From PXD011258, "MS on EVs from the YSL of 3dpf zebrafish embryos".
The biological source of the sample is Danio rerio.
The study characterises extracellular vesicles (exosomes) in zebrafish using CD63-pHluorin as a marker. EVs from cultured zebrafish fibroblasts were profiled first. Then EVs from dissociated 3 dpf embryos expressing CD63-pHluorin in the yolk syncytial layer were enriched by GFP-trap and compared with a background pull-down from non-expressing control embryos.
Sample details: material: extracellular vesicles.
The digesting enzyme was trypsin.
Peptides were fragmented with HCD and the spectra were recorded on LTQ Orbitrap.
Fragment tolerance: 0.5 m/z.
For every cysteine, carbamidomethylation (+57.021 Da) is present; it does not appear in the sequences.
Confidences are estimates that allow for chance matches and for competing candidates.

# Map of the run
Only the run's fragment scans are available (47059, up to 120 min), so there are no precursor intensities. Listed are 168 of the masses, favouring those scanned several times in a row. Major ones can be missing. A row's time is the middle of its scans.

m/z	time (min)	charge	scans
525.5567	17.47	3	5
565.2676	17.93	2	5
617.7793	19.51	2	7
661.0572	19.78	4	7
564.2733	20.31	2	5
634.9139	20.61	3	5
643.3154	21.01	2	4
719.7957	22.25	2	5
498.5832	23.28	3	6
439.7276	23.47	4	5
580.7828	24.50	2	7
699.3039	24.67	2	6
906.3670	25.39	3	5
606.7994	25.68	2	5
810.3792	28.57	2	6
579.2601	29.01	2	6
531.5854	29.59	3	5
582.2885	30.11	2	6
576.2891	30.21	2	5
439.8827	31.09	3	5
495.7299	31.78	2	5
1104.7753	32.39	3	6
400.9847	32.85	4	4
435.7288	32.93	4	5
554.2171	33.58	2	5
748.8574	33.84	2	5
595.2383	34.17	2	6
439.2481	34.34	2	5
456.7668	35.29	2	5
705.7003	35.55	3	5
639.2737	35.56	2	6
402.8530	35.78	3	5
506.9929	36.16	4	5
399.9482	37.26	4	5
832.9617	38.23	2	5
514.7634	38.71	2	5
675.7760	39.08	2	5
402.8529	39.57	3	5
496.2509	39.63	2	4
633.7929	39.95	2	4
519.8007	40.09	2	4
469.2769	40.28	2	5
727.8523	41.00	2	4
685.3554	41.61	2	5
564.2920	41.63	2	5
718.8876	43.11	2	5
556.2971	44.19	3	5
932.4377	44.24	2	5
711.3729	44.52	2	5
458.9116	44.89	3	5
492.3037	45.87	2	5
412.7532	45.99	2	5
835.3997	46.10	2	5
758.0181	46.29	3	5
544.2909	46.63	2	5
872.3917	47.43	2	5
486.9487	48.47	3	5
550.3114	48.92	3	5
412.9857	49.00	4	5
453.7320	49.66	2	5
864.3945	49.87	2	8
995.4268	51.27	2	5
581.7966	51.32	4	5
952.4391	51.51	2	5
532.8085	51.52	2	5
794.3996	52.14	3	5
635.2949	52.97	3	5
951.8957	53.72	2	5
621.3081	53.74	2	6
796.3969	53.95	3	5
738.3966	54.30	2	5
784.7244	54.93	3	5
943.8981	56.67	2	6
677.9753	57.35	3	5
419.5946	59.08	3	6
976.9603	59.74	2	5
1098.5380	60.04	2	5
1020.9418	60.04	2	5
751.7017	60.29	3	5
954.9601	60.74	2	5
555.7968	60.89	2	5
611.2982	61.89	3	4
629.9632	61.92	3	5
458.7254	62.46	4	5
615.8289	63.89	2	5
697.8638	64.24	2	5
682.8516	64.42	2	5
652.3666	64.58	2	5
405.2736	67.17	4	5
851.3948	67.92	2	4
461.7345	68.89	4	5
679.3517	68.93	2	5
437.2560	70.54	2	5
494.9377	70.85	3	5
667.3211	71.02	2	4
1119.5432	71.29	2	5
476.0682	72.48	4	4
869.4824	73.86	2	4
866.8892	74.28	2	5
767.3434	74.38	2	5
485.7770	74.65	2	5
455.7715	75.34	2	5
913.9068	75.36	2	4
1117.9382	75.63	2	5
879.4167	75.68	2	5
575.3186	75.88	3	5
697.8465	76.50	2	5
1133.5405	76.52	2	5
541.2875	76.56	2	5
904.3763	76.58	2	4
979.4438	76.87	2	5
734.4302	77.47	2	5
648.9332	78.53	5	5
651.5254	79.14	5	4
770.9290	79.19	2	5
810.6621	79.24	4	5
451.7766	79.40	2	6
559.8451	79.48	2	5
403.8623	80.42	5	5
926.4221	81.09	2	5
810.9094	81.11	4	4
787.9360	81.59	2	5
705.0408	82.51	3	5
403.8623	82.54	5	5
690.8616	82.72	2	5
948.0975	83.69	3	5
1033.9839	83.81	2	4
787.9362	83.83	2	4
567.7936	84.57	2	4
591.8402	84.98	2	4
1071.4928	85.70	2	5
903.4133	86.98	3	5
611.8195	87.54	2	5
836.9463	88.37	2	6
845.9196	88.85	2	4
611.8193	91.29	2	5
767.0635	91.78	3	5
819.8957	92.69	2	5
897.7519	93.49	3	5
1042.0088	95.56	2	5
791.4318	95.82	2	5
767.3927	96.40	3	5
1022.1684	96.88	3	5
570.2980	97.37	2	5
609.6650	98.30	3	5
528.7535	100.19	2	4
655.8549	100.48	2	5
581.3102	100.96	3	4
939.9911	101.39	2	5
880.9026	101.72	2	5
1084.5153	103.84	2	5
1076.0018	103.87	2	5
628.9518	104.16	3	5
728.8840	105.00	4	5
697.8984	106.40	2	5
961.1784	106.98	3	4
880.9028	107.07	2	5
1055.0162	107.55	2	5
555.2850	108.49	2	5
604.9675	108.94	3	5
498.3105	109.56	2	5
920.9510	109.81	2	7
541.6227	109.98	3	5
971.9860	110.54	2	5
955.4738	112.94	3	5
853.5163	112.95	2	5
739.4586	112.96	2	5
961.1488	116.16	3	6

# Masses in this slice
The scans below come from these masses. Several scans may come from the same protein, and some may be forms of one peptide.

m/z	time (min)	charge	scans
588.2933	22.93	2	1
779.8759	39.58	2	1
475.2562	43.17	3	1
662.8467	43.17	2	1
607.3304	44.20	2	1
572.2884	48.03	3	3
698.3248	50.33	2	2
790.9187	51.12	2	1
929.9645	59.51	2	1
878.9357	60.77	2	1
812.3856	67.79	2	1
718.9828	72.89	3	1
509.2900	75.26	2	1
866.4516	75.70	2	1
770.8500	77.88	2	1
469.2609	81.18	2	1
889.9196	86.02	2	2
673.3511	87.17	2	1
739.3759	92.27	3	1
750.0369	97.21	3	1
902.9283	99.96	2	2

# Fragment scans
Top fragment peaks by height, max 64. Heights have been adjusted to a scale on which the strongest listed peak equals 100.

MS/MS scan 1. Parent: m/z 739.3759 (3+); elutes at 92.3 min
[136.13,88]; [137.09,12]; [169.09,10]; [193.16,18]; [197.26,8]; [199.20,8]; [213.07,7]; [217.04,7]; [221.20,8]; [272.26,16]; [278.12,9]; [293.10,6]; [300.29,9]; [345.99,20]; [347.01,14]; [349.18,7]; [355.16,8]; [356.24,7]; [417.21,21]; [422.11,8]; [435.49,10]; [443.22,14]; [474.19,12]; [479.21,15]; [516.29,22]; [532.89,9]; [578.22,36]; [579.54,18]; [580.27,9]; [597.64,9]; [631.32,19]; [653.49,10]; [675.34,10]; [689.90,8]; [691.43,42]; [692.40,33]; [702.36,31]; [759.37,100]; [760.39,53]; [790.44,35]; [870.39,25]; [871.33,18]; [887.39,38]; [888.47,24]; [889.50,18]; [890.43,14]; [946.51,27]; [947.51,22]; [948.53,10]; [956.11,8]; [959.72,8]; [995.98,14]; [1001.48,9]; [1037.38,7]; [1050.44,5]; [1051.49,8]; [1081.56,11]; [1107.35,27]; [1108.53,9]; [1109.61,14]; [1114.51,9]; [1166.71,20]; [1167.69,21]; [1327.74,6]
Best hit: (+42.01)-LDHAVLVVGYGYQGADVAGNR
Confidence in the match: low
From: Uncharacterized protein LOC564835 precursor (si:dkey-269i1.4, A0A8M1NEU9), if the peptide is right
Ion assignments:
417.21  y4
516.29  y5
631.32  y6
702.36  y7
759.37  y8
887.39  y9
1050.44  y10
1327.74  y13
479.21  b4
578.22  b5
691.43  b6
790.44  b7
946.51  b9
1109.61  b10
1166.71  b11
870.39  y9-NH3
136.13  Y immonium
760.39  y8 isotope
871.33  y9-NH3 isotope
888.47  y9 isotope

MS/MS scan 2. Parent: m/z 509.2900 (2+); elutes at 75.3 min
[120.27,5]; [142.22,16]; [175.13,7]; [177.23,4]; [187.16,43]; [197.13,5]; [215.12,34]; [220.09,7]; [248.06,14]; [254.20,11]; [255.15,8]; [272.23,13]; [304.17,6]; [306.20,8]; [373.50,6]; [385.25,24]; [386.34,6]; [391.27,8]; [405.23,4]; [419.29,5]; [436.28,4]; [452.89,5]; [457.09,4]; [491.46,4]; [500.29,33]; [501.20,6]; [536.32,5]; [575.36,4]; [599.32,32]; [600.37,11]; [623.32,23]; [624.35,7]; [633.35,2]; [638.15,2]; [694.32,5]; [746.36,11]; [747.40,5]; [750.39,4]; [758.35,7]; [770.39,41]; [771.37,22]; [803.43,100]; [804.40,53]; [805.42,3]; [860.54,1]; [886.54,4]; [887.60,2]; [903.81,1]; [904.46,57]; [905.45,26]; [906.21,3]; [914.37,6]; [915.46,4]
Best hit: ITGFVDIPR
Confidence in the match: very high
From: Uncharacterized protein LOC564835 precursor (si:dkey-269i1.4, A0A8M1NEU9)
Ion assignments:
175.13  y1
385.25  y3
599.32  y5
803.43  y7
904.46  y8
452.89  y8++
215.12  b2
419.29  b4
633.35  b6
886.54  y8-H2O
197.13  b2-H2O
187.16  a2
391.27  a4
254.20  y2-H2O or b3-H2O
272.23  y2 or b3
746.36  b7 or y6
386.34  y3 isotope
600.37  y5 isotope
804.40  y7 isotope
887.60  y8-H2O isotope
905.45  y8 isotope

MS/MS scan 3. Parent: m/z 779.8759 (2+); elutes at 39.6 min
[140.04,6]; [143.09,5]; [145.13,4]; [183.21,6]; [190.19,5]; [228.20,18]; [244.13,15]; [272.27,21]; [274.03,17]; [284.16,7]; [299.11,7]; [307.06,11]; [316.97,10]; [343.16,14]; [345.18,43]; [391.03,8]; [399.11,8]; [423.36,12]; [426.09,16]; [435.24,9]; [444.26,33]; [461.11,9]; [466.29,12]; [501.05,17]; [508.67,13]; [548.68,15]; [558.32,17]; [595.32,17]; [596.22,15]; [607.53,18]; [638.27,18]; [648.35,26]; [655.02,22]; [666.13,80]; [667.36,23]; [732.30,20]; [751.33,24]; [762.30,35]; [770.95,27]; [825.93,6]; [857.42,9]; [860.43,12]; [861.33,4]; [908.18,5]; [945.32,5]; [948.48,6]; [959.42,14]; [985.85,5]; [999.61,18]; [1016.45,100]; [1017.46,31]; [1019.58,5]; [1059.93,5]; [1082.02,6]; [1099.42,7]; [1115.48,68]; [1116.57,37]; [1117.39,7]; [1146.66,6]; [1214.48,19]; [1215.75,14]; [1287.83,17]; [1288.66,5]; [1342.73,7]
Best hit: TDGAVVGVQCHYPR
Confidence in the match: very high
From: Zona pellucida sperm-binding protein 3 (zgc:173556, A7MCA0)
Ion assignments:
272.27  y2
435.24  y3
732.30  y5
860.43  y6
959.42  y7
1016.45  y8
508.67  y8++
1115.48  y9
558.32  y9++
1214.48  y10
1342.73  y12
274.03  b3
345.18  b4
444.26  b5
426.09  b5-H2O
770.95  prec-H2O++
861.33  y6 isotope
1017.46  y8 isotope
1116.57  y9 isotope

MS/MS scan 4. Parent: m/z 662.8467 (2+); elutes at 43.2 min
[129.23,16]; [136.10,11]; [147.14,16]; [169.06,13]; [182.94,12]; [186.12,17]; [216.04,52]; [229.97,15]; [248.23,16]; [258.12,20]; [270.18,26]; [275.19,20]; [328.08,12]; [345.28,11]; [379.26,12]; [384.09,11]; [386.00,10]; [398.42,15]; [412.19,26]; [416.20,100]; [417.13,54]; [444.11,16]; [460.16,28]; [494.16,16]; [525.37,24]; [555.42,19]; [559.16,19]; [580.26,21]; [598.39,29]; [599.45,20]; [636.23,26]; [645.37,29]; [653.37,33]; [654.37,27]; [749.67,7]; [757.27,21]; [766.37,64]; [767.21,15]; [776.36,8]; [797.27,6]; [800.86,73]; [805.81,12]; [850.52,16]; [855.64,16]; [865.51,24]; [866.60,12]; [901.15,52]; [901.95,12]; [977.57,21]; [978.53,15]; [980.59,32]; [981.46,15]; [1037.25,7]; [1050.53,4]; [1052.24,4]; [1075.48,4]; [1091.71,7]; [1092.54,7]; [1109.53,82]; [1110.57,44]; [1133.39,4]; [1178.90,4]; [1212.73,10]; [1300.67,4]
Best hit: SQEDVLQLHQK
Confidence in the match: very high
From: Proteasome subunit beta (psmb5, Q6IQD0)
Ion assignments:
147.14  y1
275.19  y2
412.19  y3
525.37  y4
653.37  y5
766.37  y6
865.51  y7
980.59  y8
1109.53  y9
555.42  y9++
216.04  b2
345.28  b3
460.16  b4
559.16  b5
1050.53  b9
258.12  y2-NH3
1091.71  y9-H2O
1092.54  y9-NH3
328.08  b3-NH3
767.21  y6 isotope
866.60  y7 isotope
981.46  y8 isotope
1110.57  y9 isotope

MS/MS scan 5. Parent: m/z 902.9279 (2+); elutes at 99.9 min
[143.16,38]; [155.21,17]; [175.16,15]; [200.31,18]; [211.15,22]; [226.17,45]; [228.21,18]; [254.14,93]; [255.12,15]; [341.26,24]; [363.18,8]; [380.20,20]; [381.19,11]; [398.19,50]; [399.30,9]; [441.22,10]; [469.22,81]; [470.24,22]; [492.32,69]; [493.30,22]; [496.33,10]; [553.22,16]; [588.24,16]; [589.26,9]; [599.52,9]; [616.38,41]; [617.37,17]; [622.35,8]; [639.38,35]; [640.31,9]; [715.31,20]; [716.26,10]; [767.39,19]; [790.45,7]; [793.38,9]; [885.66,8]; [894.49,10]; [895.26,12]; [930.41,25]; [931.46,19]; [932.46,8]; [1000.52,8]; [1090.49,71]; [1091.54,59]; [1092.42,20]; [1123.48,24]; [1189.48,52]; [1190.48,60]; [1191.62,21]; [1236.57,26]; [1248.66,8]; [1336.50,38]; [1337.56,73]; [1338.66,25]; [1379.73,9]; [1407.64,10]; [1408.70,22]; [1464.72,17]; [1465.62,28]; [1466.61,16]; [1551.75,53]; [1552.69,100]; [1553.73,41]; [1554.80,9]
Best hit: (+26.02)-VQSGAFVCYQFPGYR
Confidence in the match: high
From: Beta-crystallin A4 (cryba4, Q52JI7)
Ion assignments:
175.16  y1
492.32  y4
639.38  y5
767.39  y6
930.41  y7
1090.49  y8
1189.48  y9
1336.50  y10
1407.64  y11
1464.72  y12
1551.75  y13
254.14  b2
341.26  b3
398.19  b4
469.22  b5
616.38  b6
715.31  b7
622.35  y5-NH3
380.20  b4-H2O
226.17  a2
441.22  a5
588.24  a6
399.30  b4 isotope
470.24  b5 isotope
493.30  y4 isotope
617.37  b6 isotope
640.31  y5 isotope
716.26  b7 isotope
931.46  y7 isotope
1091.54  y8 isotope

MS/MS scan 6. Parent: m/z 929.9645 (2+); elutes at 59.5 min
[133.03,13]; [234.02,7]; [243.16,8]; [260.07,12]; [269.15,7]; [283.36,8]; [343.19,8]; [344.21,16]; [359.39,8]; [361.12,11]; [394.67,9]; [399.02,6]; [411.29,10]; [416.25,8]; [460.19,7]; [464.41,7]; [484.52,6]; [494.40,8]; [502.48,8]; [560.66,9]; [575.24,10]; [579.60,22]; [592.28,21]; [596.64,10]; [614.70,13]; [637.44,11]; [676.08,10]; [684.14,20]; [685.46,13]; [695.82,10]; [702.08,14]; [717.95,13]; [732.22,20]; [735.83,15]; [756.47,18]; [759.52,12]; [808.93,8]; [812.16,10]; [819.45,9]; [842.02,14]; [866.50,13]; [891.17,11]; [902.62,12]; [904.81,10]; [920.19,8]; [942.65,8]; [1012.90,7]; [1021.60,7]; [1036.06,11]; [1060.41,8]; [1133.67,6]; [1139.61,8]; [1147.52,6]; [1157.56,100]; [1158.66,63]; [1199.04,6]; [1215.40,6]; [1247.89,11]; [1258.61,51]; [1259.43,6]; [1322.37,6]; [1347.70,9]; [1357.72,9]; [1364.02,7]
Best hit: EIVCVTPPSASGSGPSSVK
Confidence in the match: high
From: Plexin A3 (plxna3, B0S5N4)
Ion assignments:
1060.41  y12
1157.56  y13
1258.61  y14
1357.72  y15
759.52  y16++
808.93  y17++
243.16  b2
702.08  b6
1139.61  y13-H2O
684.14  b6-H2O
1158.66  y13 isotope
1259.43  y14 isotope

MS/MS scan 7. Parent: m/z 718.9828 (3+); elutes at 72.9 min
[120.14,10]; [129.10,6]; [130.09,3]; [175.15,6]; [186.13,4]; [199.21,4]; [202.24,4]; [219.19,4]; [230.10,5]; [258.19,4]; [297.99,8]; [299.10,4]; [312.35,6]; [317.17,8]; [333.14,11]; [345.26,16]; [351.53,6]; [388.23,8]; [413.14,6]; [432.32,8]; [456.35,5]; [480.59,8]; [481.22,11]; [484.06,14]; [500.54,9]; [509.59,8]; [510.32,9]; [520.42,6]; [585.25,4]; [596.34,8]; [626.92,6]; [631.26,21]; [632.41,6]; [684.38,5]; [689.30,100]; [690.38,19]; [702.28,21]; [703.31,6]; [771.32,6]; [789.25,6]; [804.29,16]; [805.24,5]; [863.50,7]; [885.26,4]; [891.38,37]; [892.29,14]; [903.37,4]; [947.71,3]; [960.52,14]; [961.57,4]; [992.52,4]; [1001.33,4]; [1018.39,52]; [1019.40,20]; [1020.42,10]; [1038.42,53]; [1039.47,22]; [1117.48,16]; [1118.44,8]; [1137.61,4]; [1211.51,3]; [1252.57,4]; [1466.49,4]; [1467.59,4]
Best hit: HCSVFASNDVFSDPCVGTR
Confidence in the match: very high
From: Uncharacterized protein LOC571939 precursor (LRBL, A7MBZ3)
Ion assignments:
175.15  y1
333.14  y3
432.32  y4
689.30  y6
345.26  y6++
804.29  y7
891.38  y8
1038.42  y9
1137.61  y10
1252.57  y11
626.92  y11++
297.99  b2
484.06  b4
631.26  b5
702.28  b6
351.53  b6++
789.25  b7
903.37  b8
1018.39  b9
509.59  b9++
1117.48  b10
1466.49  b13
258.19  y2-H2O
771.32  b7-H2O
885.26  b8-H2O
1001.33  b9-NH3
500.54  b9-H2O++
120.14  F immonium
632.41  b5 isotope
690.38  y6 isotope
703.31  b6 isotope
805.24  y7 isotope
892.29  y8 isotope
1019.40  b9 isotope
1039.47  y9 isotope
1118.44  b10 isotope

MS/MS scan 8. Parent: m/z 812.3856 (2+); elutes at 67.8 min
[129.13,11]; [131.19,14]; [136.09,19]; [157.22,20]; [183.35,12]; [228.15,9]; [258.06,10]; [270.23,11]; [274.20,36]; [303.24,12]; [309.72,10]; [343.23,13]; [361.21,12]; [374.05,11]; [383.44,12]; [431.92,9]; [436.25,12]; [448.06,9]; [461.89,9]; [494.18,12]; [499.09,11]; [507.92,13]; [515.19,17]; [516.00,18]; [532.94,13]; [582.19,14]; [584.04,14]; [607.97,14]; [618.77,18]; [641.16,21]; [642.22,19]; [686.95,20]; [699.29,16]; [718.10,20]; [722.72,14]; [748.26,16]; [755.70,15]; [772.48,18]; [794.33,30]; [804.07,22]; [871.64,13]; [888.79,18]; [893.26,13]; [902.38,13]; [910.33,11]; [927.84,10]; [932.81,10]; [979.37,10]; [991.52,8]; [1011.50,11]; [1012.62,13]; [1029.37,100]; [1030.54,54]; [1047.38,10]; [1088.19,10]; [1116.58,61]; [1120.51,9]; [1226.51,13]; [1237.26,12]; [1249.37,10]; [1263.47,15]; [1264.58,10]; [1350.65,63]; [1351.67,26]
Best hit: LCSFSPCIEQVQR
Confidence in the match: very high
From: tRNA (Adenine(58)-N(1))-methyltransferase catalytic subunit TRMT61A isoform X1 (trmt61a, A0AC58H0T8)
Ion assignments:
303.24  y2
772.48  y6
1029.37  y8
1116.58  y9
1350.65  y11
274.20  b2
361.21  b3
157.22  y1-H2O
1011.50  y8-H2O
343.23  b3-H2O
1030.54  y8 isotope
1351.67  y11 isotope

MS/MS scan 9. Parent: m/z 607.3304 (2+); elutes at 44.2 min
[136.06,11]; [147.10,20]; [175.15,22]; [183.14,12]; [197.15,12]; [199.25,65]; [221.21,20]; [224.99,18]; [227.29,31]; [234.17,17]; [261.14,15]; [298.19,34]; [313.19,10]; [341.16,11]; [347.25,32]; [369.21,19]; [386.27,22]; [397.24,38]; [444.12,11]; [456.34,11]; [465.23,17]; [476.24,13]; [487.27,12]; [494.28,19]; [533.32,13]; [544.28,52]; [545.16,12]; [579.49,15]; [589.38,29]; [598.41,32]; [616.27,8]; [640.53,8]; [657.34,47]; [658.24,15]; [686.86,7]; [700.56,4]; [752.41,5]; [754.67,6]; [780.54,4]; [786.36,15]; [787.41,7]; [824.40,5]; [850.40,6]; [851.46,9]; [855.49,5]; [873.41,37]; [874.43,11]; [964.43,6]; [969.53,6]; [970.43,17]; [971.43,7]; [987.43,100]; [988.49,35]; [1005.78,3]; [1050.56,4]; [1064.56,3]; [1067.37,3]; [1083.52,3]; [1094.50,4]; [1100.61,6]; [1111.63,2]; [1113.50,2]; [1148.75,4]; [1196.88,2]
Best hit: LINSELGTPNR
Confidence in the match: very high
From: Heparan-alpha-glucosaminide N-acetyltransferase (hgsnat, F1Q893)
Ion assignments:
175.15  y1
386.27  y3
487.27  y4
544.28  y5
657.34  y6
786.36  y7
873.41  y8
987.43  y9
494.28  y9++
1100.61  y10
227.29  b2
341.16  b3
369.21  y3-NH3
855.49  y8-H2O
969.53  y9-H2O
970.43  y9-NH3
1083.52  y10-NH3
199.25  a2
313.19  a3
598.41  prec-H2O++
545.16  y5 isotope
658.24  y6 isotope
787.41  y7 isotope
874.43  y8 isotope
971.43  y9-NH3 isotope
988.49  y9 isotope

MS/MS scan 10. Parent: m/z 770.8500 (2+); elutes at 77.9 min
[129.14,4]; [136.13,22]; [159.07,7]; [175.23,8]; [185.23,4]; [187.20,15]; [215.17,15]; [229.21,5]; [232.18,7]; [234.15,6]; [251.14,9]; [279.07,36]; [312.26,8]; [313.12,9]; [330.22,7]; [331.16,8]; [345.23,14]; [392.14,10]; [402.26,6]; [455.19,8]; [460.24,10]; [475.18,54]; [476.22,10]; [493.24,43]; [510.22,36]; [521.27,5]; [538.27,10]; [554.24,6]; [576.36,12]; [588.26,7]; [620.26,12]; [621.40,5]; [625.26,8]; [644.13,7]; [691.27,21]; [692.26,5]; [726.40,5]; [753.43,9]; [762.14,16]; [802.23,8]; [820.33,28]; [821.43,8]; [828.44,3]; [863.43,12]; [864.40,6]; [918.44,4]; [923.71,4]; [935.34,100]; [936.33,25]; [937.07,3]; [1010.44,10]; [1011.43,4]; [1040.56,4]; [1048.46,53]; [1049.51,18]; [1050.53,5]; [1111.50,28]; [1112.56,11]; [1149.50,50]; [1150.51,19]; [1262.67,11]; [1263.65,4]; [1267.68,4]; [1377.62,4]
Best hit: YDLTIDEACDLGR
Confidence in the match: very high
From: Proteasome subunit beta (psmb5, Q6IQD0)
Ion assignments:
175.23  y1
232.18  y2
345.23  y3
460.24  y4
620.26  y5
691.27  y6
820.33  y7
935.34  y8
1048.46  y9
1149.50  y10
1262.67  y11
1377.62  y12
279.07  b2
392.14  b3
493.24  b4
215.17  y2-NH3
918.44  y8-NH3
475.18  b4-H2O
588.26  b5-H2O
251.14  a2
762.14  prec-H2O++
476.22  b4-H2O isotope
621.40  y5 isotope
692.26  y6 isotope
821.43  y7 isotope
936.33  y8 isotope
1049.51  y9 isotope
1150.51  y10 isotope
1263.65  y11 isotope

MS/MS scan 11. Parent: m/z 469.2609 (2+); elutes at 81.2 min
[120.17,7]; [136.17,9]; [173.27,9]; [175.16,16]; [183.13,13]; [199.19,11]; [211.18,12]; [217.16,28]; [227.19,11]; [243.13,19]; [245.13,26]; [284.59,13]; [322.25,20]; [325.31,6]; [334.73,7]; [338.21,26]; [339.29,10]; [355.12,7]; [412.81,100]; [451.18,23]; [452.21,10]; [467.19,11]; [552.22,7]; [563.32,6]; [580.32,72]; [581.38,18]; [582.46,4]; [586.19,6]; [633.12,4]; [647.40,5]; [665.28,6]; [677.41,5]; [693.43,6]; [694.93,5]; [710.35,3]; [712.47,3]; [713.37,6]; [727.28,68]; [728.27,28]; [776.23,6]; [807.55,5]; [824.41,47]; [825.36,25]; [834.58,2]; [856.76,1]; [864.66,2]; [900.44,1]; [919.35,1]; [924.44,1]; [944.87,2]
Best hit: IPFLEYR
Confidence in the match: very high
From: Plexin A3 (plxna3, B0S5N4)
Ion assignments:
175.16  y1
338.21  y2
467.19  y3
580.32  y4
727.28  y5
824.41  y6
412.81  y6++
211.18  b2
563.32  y4-NH3
710.35  y5-NH3
807.55  y6-NH3
183.13  a2
120.17  F immonium
136.17  Y immonium
581.38  y4 isotope
728.27  y5 isotope
825.36  y6 isotope

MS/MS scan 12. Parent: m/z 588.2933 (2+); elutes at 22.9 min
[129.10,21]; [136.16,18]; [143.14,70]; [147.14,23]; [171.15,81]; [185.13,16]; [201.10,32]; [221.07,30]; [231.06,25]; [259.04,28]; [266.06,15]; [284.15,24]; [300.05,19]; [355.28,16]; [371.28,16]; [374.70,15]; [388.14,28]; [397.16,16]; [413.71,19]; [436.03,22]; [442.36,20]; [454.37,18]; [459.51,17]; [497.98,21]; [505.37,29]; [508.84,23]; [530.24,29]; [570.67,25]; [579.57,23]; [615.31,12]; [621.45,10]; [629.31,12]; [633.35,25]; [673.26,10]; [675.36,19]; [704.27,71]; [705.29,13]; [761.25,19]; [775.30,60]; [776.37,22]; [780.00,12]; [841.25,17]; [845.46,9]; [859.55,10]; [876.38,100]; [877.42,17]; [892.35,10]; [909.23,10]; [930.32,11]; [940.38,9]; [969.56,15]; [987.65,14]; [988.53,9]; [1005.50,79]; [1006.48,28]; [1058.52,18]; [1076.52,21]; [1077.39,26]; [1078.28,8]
Best hit: VAETAAEEEVK
Confidence in the match: very high
From: ATP-binding cassette sub-family E member 1 isoform X1 (abce1, A0AC58IJC2)
Ion assignments:
147.14  y1
633.35  y5
704.27  y6
775.30  y7
876.38  y8
1005.50  y9
1076.52  y10
171.15  b2
300.05  b3
930.32  b9
129.10  y1-H2O
615.31  y5-H2O
1058.52  y10-H2O
143.14  a2
579.57  prec-H2O++
705.29  y6 isotope
776.37  y7 isotope
877.42  y8 isotope
1006.48  y9 isotope

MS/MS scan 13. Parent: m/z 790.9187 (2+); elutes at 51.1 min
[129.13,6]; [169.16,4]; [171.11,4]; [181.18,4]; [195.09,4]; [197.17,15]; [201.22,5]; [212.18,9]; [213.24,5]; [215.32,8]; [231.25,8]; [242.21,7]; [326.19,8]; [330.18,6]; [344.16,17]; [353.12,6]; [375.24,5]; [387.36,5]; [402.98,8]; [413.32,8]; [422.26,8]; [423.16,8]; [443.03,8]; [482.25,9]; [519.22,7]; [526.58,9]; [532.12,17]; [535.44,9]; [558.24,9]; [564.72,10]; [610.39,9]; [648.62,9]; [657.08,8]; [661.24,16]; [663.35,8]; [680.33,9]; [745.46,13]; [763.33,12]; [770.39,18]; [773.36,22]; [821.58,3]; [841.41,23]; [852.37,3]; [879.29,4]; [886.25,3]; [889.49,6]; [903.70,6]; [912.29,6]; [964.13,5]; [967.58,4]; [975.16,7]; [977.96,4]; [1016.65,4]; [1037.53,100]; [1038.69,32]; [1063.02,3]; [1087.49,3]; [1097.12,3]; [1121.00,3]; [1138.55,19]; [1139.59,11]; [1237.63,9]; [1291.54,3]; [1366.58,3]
Best hit: ITEVTPVAGPPEGGTR
Confidence in the match: high
From: a variant or close relative of Plexin A3 (plxna3, B0S5N4)
Ion assignments:
519.22  y5
770.39  y8
841.41  y9
1037.53  y11
1138.55  y12
1237.63  y13
1366.58  y14
215.32  b2
344.16  b3
610.39  y13-H2O++
197.17  b2-H2O
326.19  b3-H2O
1038.69  y11 isotope
1139.59  y12 isotope

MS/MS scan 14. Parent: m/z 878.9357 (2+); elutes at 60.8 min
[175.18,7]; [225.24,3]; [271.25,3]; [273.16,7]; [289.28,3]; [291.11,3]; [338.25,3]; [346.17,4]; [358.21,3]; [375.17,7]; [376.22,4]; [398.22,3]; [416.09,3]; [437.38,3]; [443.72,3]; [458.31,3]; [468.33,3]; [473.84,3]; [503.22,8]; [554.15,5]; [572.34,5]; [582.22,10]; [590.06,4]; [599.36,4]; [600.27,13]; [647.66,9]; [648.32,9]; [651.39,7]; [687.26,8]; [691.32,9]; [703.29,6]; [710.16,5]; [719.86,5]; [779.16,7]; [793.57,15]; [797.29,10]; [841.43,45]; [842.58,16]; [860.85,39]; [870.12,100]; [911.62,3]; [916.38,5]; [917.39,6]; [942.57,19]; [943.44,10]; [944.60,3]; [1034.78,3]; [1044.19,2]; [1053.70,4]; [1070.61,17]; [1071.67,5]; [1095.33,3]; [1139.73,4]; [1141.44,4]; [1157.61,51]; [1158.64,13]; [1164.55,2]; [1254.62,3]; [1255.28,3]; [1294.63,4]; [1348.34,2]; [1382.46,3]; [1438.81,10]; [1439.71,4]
Best hit: (+42.01)-EFGSHSQTPQIQSIR
Confidence in the match: moderate
From: Beta-crystallin A4 (cryba4, Q52JI7), if the peptide is right
Ion assignments:
175.18  y1
375.17  y3
503.22  y4
841.43  y7
942.57  y8
1070.61  y9
1157.61  y10
1294.63  y11
647.66  y11++
691.32  y12++
1438.81  y13
719.86  y13++
793.57  y14++
600.27  b5
687.26  b6
916.38  b8
1141.44  b10
1254.62  b11
271.25  y2-NH3
599.36  y5-NH3
1139.73  y10-H2O
582.22  b5-H2O
797.29  b7-H2O
291.11  a2
572.34  a5
870.12  prec-H2O++
842.58  y7 isotope
943.44  y8 isotope
1071.67  y9 isotope
1158.64  y10 isotope
1439.71  y13 isotope

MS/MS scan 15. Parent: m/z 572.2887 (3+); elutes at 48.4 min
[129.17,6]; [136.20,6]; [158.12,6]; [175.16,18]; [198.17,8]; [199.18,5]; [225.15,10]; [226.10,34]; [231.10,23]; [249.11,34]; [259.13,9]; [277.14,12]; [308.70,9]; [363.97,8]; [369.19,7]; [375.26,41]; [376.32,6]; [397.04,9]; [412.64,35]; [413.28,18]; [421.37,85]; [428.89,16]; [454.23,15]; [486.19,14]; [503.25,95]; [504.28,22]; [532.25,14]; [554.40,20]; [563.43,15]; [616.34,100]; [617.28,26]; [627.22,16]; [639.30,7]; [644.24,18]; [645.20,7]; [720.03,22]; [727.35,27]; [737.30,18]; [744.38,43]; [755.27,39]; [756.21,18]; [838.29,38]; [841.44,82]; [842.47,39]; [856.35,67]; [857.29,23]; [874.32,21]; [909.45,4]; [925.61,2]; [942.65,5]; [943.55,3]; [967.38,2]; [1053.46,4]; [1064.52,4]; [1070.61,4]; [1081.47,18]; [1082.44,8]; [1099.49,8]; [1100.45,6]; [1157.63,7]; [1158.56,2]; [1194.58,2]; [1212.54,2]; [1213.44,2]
Best hit: EFGSHSQTPQIQSIR
Confidence in the match: very high
From: Beta-crystallin A4 (cryba4, Q52JI7)
Ion assignments:
175.16  y1
375.26  y3
503.25  y4
616.34  y5
308.70  y5++
744.38  y6
841.44  y7
421.37  y7++
942.65  y8
1070.61  y9
1157.63  y10
720.03  y13++
277.14  b2
874.32  b8
1099.49  b10
1212.54  b11
158.12  y1-NH3
727.35  y6-NH3
1053.46  y9-NH3
259.13  b2-H2O
627.22  b6-H2O
755.27  b7-H2O
856.35  b8-H2O
428.89  b8-H2O++
1081.47  b10-H2O
1194.58  b11-H2O
249.11  a2
486.19  b9++ or y4-NH3
376.32  y3 isotope
504.28  y4 isotope
756.21  b7-H2O isotope
842.47  y7 isotope
857.29  b8-H2O isotope
943.55  y8 isotope
1100.45  b10 isotope
1158.56  y10 isotope

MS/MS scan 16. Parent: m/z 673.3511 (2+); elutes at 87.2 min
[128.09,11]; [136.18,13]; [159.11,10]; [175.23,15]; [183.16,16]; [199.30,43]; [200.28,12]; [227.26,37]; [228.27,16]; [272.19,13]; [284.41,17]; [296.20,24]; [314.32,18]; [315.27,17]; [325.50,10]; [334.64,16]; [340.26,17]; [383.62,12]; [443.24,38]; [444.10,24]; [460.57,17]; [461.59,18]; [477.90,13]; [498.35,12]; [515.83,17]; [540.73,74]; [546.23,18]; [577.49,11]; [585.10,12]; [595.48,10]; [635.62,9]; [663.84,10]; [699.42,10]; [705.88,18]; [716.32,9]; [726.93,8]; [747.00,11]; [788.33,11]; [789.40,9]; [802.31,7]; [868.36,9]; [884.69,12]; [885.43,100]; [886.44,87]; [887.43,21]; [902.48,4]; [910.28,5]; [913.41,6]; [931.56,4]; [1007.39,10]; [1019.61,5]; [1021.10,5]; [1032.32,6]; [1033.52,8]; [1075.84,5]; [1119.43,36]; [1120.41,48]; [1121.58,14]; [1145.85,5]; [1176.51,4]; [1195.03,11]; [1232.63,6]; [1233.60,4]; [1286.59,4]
Best hit: LLSFPLENCPR
Confidence in the match: very high
From: Lysosomal acid phosphatase (acp2, Q5CZP5)
Ion assignments:
175.23  y1
272.19  y2
546.23  y4
788.33  y6
885.43  y7
1032.32  y8
1119.43  y9
1232.63  y10
227.26  b2
314.32  b3
461.59  b4
296.20  b3-H2O
199.30  a2
443.24  y7++ or b4-H2O
1233.60  y10 isotope

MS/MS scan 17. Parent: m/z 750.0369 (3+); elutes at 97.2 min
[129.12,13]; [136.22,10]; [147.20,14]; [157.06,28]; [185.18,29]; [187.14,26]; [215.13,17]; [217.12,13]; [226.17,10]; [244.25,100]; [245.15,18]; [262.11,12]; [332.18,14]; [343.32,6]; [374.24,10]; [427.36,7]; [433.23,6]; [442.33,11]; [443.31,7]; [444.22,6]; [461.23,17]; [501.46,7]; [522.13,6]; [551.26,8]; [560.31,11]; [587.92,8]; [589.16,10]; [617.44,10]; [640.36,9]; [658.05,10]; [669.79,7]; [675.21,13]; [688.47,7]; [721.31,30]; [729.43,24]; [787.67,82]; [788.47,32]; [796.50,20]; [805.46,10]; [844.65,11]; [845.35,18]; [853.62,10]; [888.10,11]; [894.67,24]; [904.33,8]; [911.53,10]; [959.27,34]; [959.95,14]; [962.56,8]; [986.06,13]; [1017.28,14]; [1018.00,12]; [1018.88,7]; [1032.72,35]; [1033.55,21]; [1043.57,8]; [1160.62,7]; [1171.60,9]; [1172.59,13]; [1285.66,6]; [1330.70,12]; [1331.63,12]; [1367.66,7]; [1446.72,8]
Best hit: SPFEVDPDRCYPEISLVPK
Confidence in the match: very high
From: Uncharacterized protein LOC571939 precursor (LRBL, A7MBZ3)
Ion assignments:
147.20  y1
244.25  y2
343.32  y3
787.67  y13++
894.67  y15++
959.27  y16++
1032.72  y17++
721.31  y18+++
185.18  b2
332.18  b3
461.23  b4
560.31  b5
1043.57  b9
522.13  b9++
853.62  b14++
129.12  y1-H2O
226.17  y2-H2O
1446.72  b12-NH3
888.10  b15-H2O++
157.06  a2
433.23  a4
136.22  Y immonium

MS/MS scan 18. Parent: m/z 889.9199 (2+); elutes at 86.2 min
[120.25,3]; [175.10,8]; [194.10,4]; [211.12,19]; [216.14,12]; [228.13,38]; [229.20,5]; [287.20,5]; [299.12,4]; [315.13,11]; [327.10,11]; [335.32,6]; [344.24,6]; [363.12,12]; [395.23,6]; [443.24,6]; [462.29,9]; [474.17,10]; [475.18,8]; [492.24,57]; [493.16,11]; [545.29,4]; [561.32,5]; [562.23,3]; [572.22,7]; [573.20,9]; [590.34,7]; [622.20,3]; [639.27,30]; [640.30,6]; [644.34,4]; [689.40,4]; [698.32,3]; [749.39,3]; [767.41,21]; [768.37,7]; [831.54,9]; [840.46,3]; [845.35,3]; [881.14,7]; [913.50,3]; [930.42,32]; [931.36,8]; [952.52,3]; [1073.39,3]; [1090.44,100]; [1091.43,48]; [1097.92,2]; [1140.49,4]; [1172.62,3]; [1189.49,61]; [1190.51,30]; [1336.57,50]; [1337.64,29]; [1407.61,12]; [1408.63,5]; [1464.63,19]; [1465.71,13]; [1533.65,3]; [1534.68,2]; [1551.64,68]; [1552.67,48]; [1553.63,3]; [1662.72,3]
Compared with scan 5, the neutral mass is about 26.02 Da lighter. Recurring here: that scan's y6, y7, y8, y9, y10, y11, y12 and y13. Shifted by that mass: that scan's b2 to 228.13, b3 to 315.13, b5 to 443.24, b6 to 590.34, b7 to 689.40.
Best hit: VQSGAFVCYQFPGYR
Confidence in the match: very high
From: Beta-crystallin A4 (cryba4, Q52JI7)
Ion assignments:
175.10  y1
395.23  y3
492.24  y4
639.27  y5
767.41  y6
930.42  y7
1090.44  y8
1189.49  y9
1336.57  y10
1407.61  y11
1464.63  y12
1551.64  y13
840.46  y14++
228.13  b2
315.13  b3
443.24  b5
590.34  b6
689.40  b7
1140.49  b10
474.17  y4-H2O
622.20  y5-NH3
749.39  y6-H2O
913.50  y7-NH3
1073.39  y8-NH3
1172.62  y9-NH3
1533.65  y13-H2O
1662.72  y14-NH3
831.54  y14-H2O++
211.12  b2-NH3
572.22  b6-H2O
573.20  b6-NH3
287.20  a3
344.24  a4
493.16  y4 isotope
640.30  y5 isotope
768.37  y6 isotope
931.36  y7 isotope
1091.43  y8 isotope
1190.51  y9 isotope
1337.64  y10 isotope
1408.63  y11 isotope
1465.71  y12 isotope
1552.67  y13 isotope

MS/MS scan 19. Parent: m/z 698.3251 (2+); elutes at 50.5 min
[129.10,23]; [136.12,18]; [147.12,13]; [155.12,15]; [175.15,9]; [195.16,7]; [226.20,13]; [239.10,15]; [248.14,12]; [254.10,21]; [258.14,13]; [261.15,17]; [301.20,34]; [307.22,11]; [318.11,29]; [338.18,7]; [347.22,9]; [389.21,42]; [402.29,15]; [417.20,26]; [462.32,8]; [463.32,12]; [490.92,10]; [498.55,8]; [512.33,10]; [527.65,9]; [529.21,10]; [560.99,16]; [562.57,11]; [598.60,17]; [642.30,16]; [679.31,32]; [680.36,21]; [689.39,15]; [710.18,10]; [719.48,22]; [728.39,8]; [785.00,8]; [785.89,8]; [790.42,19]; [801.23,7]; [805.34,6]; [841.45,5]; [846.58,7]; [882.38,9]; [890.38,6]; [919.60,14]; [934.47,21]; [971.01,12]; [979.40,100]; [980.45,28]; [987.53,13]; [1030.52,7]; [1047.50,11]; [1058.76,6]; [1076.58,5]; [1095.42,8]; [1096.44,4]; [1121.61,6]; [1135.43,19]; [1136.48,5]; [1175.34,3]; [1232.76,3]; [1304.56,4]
Best hit: YPGVPSYSEDPGK
Confidence in the match: very high
From: Paraoxonase (pon2, Q6NXA5)
Ion assignments:
147.12  y1
301.20  y3
882.38  y8
979.40  y9
1135.43  y11
1232.76  y12
261.15  b2
318.11  b3
417.20  b4
980.45  b9
1095.42  b10
129.10  y1-H2O
389.21  a4 or y7-H2O++
689.39  prec-H2O++
1096.44  b10 isotope
1136.48  y11 isotope

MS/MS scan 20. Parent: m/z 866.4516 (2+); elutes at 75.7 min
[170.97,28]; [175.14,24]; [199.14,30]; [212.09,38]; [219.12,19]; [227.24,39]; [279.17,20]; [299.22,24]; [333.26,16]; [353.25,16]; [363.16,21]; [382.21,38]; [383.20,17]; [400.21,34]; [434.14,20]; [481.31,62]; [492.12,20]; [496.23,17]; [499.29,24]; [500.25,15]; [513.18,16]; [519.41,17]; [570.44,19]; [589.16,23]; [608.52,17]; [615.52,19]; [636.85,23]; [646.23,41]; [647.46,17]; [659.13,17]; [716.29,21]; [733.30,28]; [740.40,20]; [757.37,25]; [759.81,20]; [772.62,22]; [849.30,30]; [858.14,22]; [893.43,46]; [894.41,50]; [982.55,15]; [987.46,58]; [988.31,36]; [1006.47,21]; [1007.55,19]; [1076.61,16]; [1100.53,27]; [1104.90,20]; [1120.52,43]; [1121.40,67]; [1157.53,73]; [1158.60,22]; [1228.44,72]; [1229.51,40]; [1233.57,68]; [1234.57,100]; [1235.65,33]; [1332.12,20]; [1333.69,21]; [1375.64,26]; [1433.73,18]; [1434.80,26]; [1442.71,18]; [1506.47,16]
Best hit: AVQTVLNLCSPSVTDK
Confidence in the match: very high
From: V-type proton ATPase subunit a (tcirg1b, Q7ZVM7)
Ion assignments:
363.16  y3
646.23  y6
733.30  y7
893.43  y8
1006.47  y9
1120.52  y10
1233.57  y11
1433.73  y13
170.97  b2
299.22  b3
400.21  b4
499.29  b5
716.29  y7-NH3
382.21  b4-H2O
481.31  b5-H2O
982.55  b9-NH3
1442.71  a14

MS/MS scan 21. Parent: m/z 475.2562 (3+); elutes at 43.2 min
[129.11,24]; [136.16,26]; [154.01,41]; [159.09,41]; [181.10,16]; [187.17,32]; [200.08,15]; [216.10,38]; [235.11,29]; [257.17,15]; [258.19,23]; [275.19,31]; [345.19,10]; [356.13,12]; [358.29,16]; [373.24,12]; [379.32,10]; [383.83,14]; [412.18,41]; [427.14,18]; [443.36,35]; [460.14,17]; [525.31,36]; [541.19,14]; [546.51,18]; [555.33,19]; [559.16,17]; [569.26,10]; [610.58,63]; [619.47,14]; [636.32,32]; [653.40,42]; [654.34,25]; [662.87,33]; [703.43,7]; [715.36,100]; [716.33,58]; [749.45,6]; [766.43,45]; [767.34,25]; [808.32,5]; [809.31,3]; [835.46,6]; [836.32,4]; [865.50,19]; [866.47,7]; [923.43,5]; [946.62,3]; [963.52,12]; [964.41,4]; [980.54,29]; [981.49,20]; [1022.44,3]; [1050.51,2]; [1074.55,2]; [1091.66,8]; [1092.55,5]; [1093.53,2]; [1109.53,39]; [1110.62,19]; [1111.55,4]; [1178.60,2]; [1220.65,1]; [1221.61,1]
Compared with scan 4, this peptide measures about 99.07 Da heavier. The peaks in common include that scan's y3, y4, y5, y6, y7, y8, y9 and y9++. Moved by the same mass: that scan's b4 to 559.16 (b5 here).
Best hit: VSQEDVLQLHQK
Confidence in the match: very high
From: Proteasome subunit beta (psmb5, Q6IQD0)
Ion assignments:
275.19  y2
412.18  y3
525.31  y4
653.40  y5
766.43  y6
383.83  y6++
865.50  y7
980.54  y8
1109.53  y9
555.33  y9++
619.47  y10++
662.87  y11++
187.17  b2
559.16  b5
129.11  y1-H2O
257.17  y2-H2O
258.19  y2-NH3
636.32  y5-NH3
749.45  y6-NH3
963.52  y8-NH3
546.51  y9-H2O++
427.14  b4-NH3
541.19  b5-H2O
159.09  a2
767.34  y6 isotope
866.47  y7 isotope
964.41  y8-NH3 isotope
981.49  y8 isotope
1110.62  y9 isotope

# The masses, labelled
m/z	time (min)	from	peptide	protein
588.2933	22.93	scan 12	VAETAAEEEVK	abce1
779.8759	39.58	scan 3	TDGAVVGVQCHYPR	Zona pellucida sperm-binding protein 3 (A7MCA0)
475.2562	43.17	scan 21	VSQEDVLQLHQK	psmb5
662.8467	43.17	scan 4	SQEDVLQLHQK	psmb5
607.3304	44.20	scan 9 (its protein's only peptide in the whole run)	LINSELGTPNR	hgsnat (rests on one peptide)
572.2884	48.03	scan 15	EFGSHSQTPQIQSIR	cryba4
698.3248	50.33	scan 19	YPGVPSYSEDPGK	pon2
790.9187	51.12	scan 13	ITEVTPVAGPPEGGTR	a variant or close relative of plxna3
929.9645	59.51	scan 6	EIVCVTPPSASGSGPSSVK	plxna3
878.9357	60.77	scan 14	(+42.01)-EFGSHSQTPQIQSIR (uncertain)	cryba4, if the peptide is right
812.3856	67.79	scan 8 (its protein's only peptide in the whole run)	LCSFSPCIEQVQR	trmt61a (rests on one peptide)
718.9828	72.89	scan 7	HCSVFASNDVFSDPCVGTR	LRBL
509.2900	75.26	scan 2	ITGFVDIPR	si:dkey-269i1.4
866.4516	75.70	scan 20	AVQTVLNLCSPSVTDK	tcirg1b
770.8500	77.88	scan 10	YDLTIDEACDLGR	psmb5
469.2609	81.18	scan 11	IPFLEYR	plxna3
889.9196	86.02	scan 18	VQSGAFVCYQFPGYR	cryba4
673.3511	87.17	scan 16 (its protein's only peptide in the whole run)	LLSFPLENCPR	acp2 (rests on one peptide)
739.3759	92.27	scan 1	(+42.01)-LDHAVLVVGYGYQGADVAGNR (only a guess)	si:dkey-269i1.4, if the peptide is right
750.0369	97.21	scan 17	SPFEVDPDRCYPEISLVPK	LRBL
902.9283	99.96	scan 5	(+26.02)-VQSGAFVCYQFPGYR	cryba4

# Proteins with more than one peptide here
- Scans 4, 10 and 21: 3 peptides of Proteasome subunit beta (psmb5, Q6IQD0). These scans cover residues 210-222 and 252-263 of its 269 residues.
- Scans 5, 15 and 18: 2 peptides of Beta-crystallin A4 (cryba4, Q52JI7). These scans cover residues 144-158 and 178-192 of its 196 residues. Scan 14 may belong here too.
- Scans 6, 11 and 13: 3 peptides of Plexin A3 (plxna3, B0S5N4) or of its close relatives.
- Scans 7 and 17: 2 peptides of Uncharacterized protein LOC571939 precursor (LRBL, A7MBZ3). These scans cover residues 66-84 and 186-204 of its 219 residues.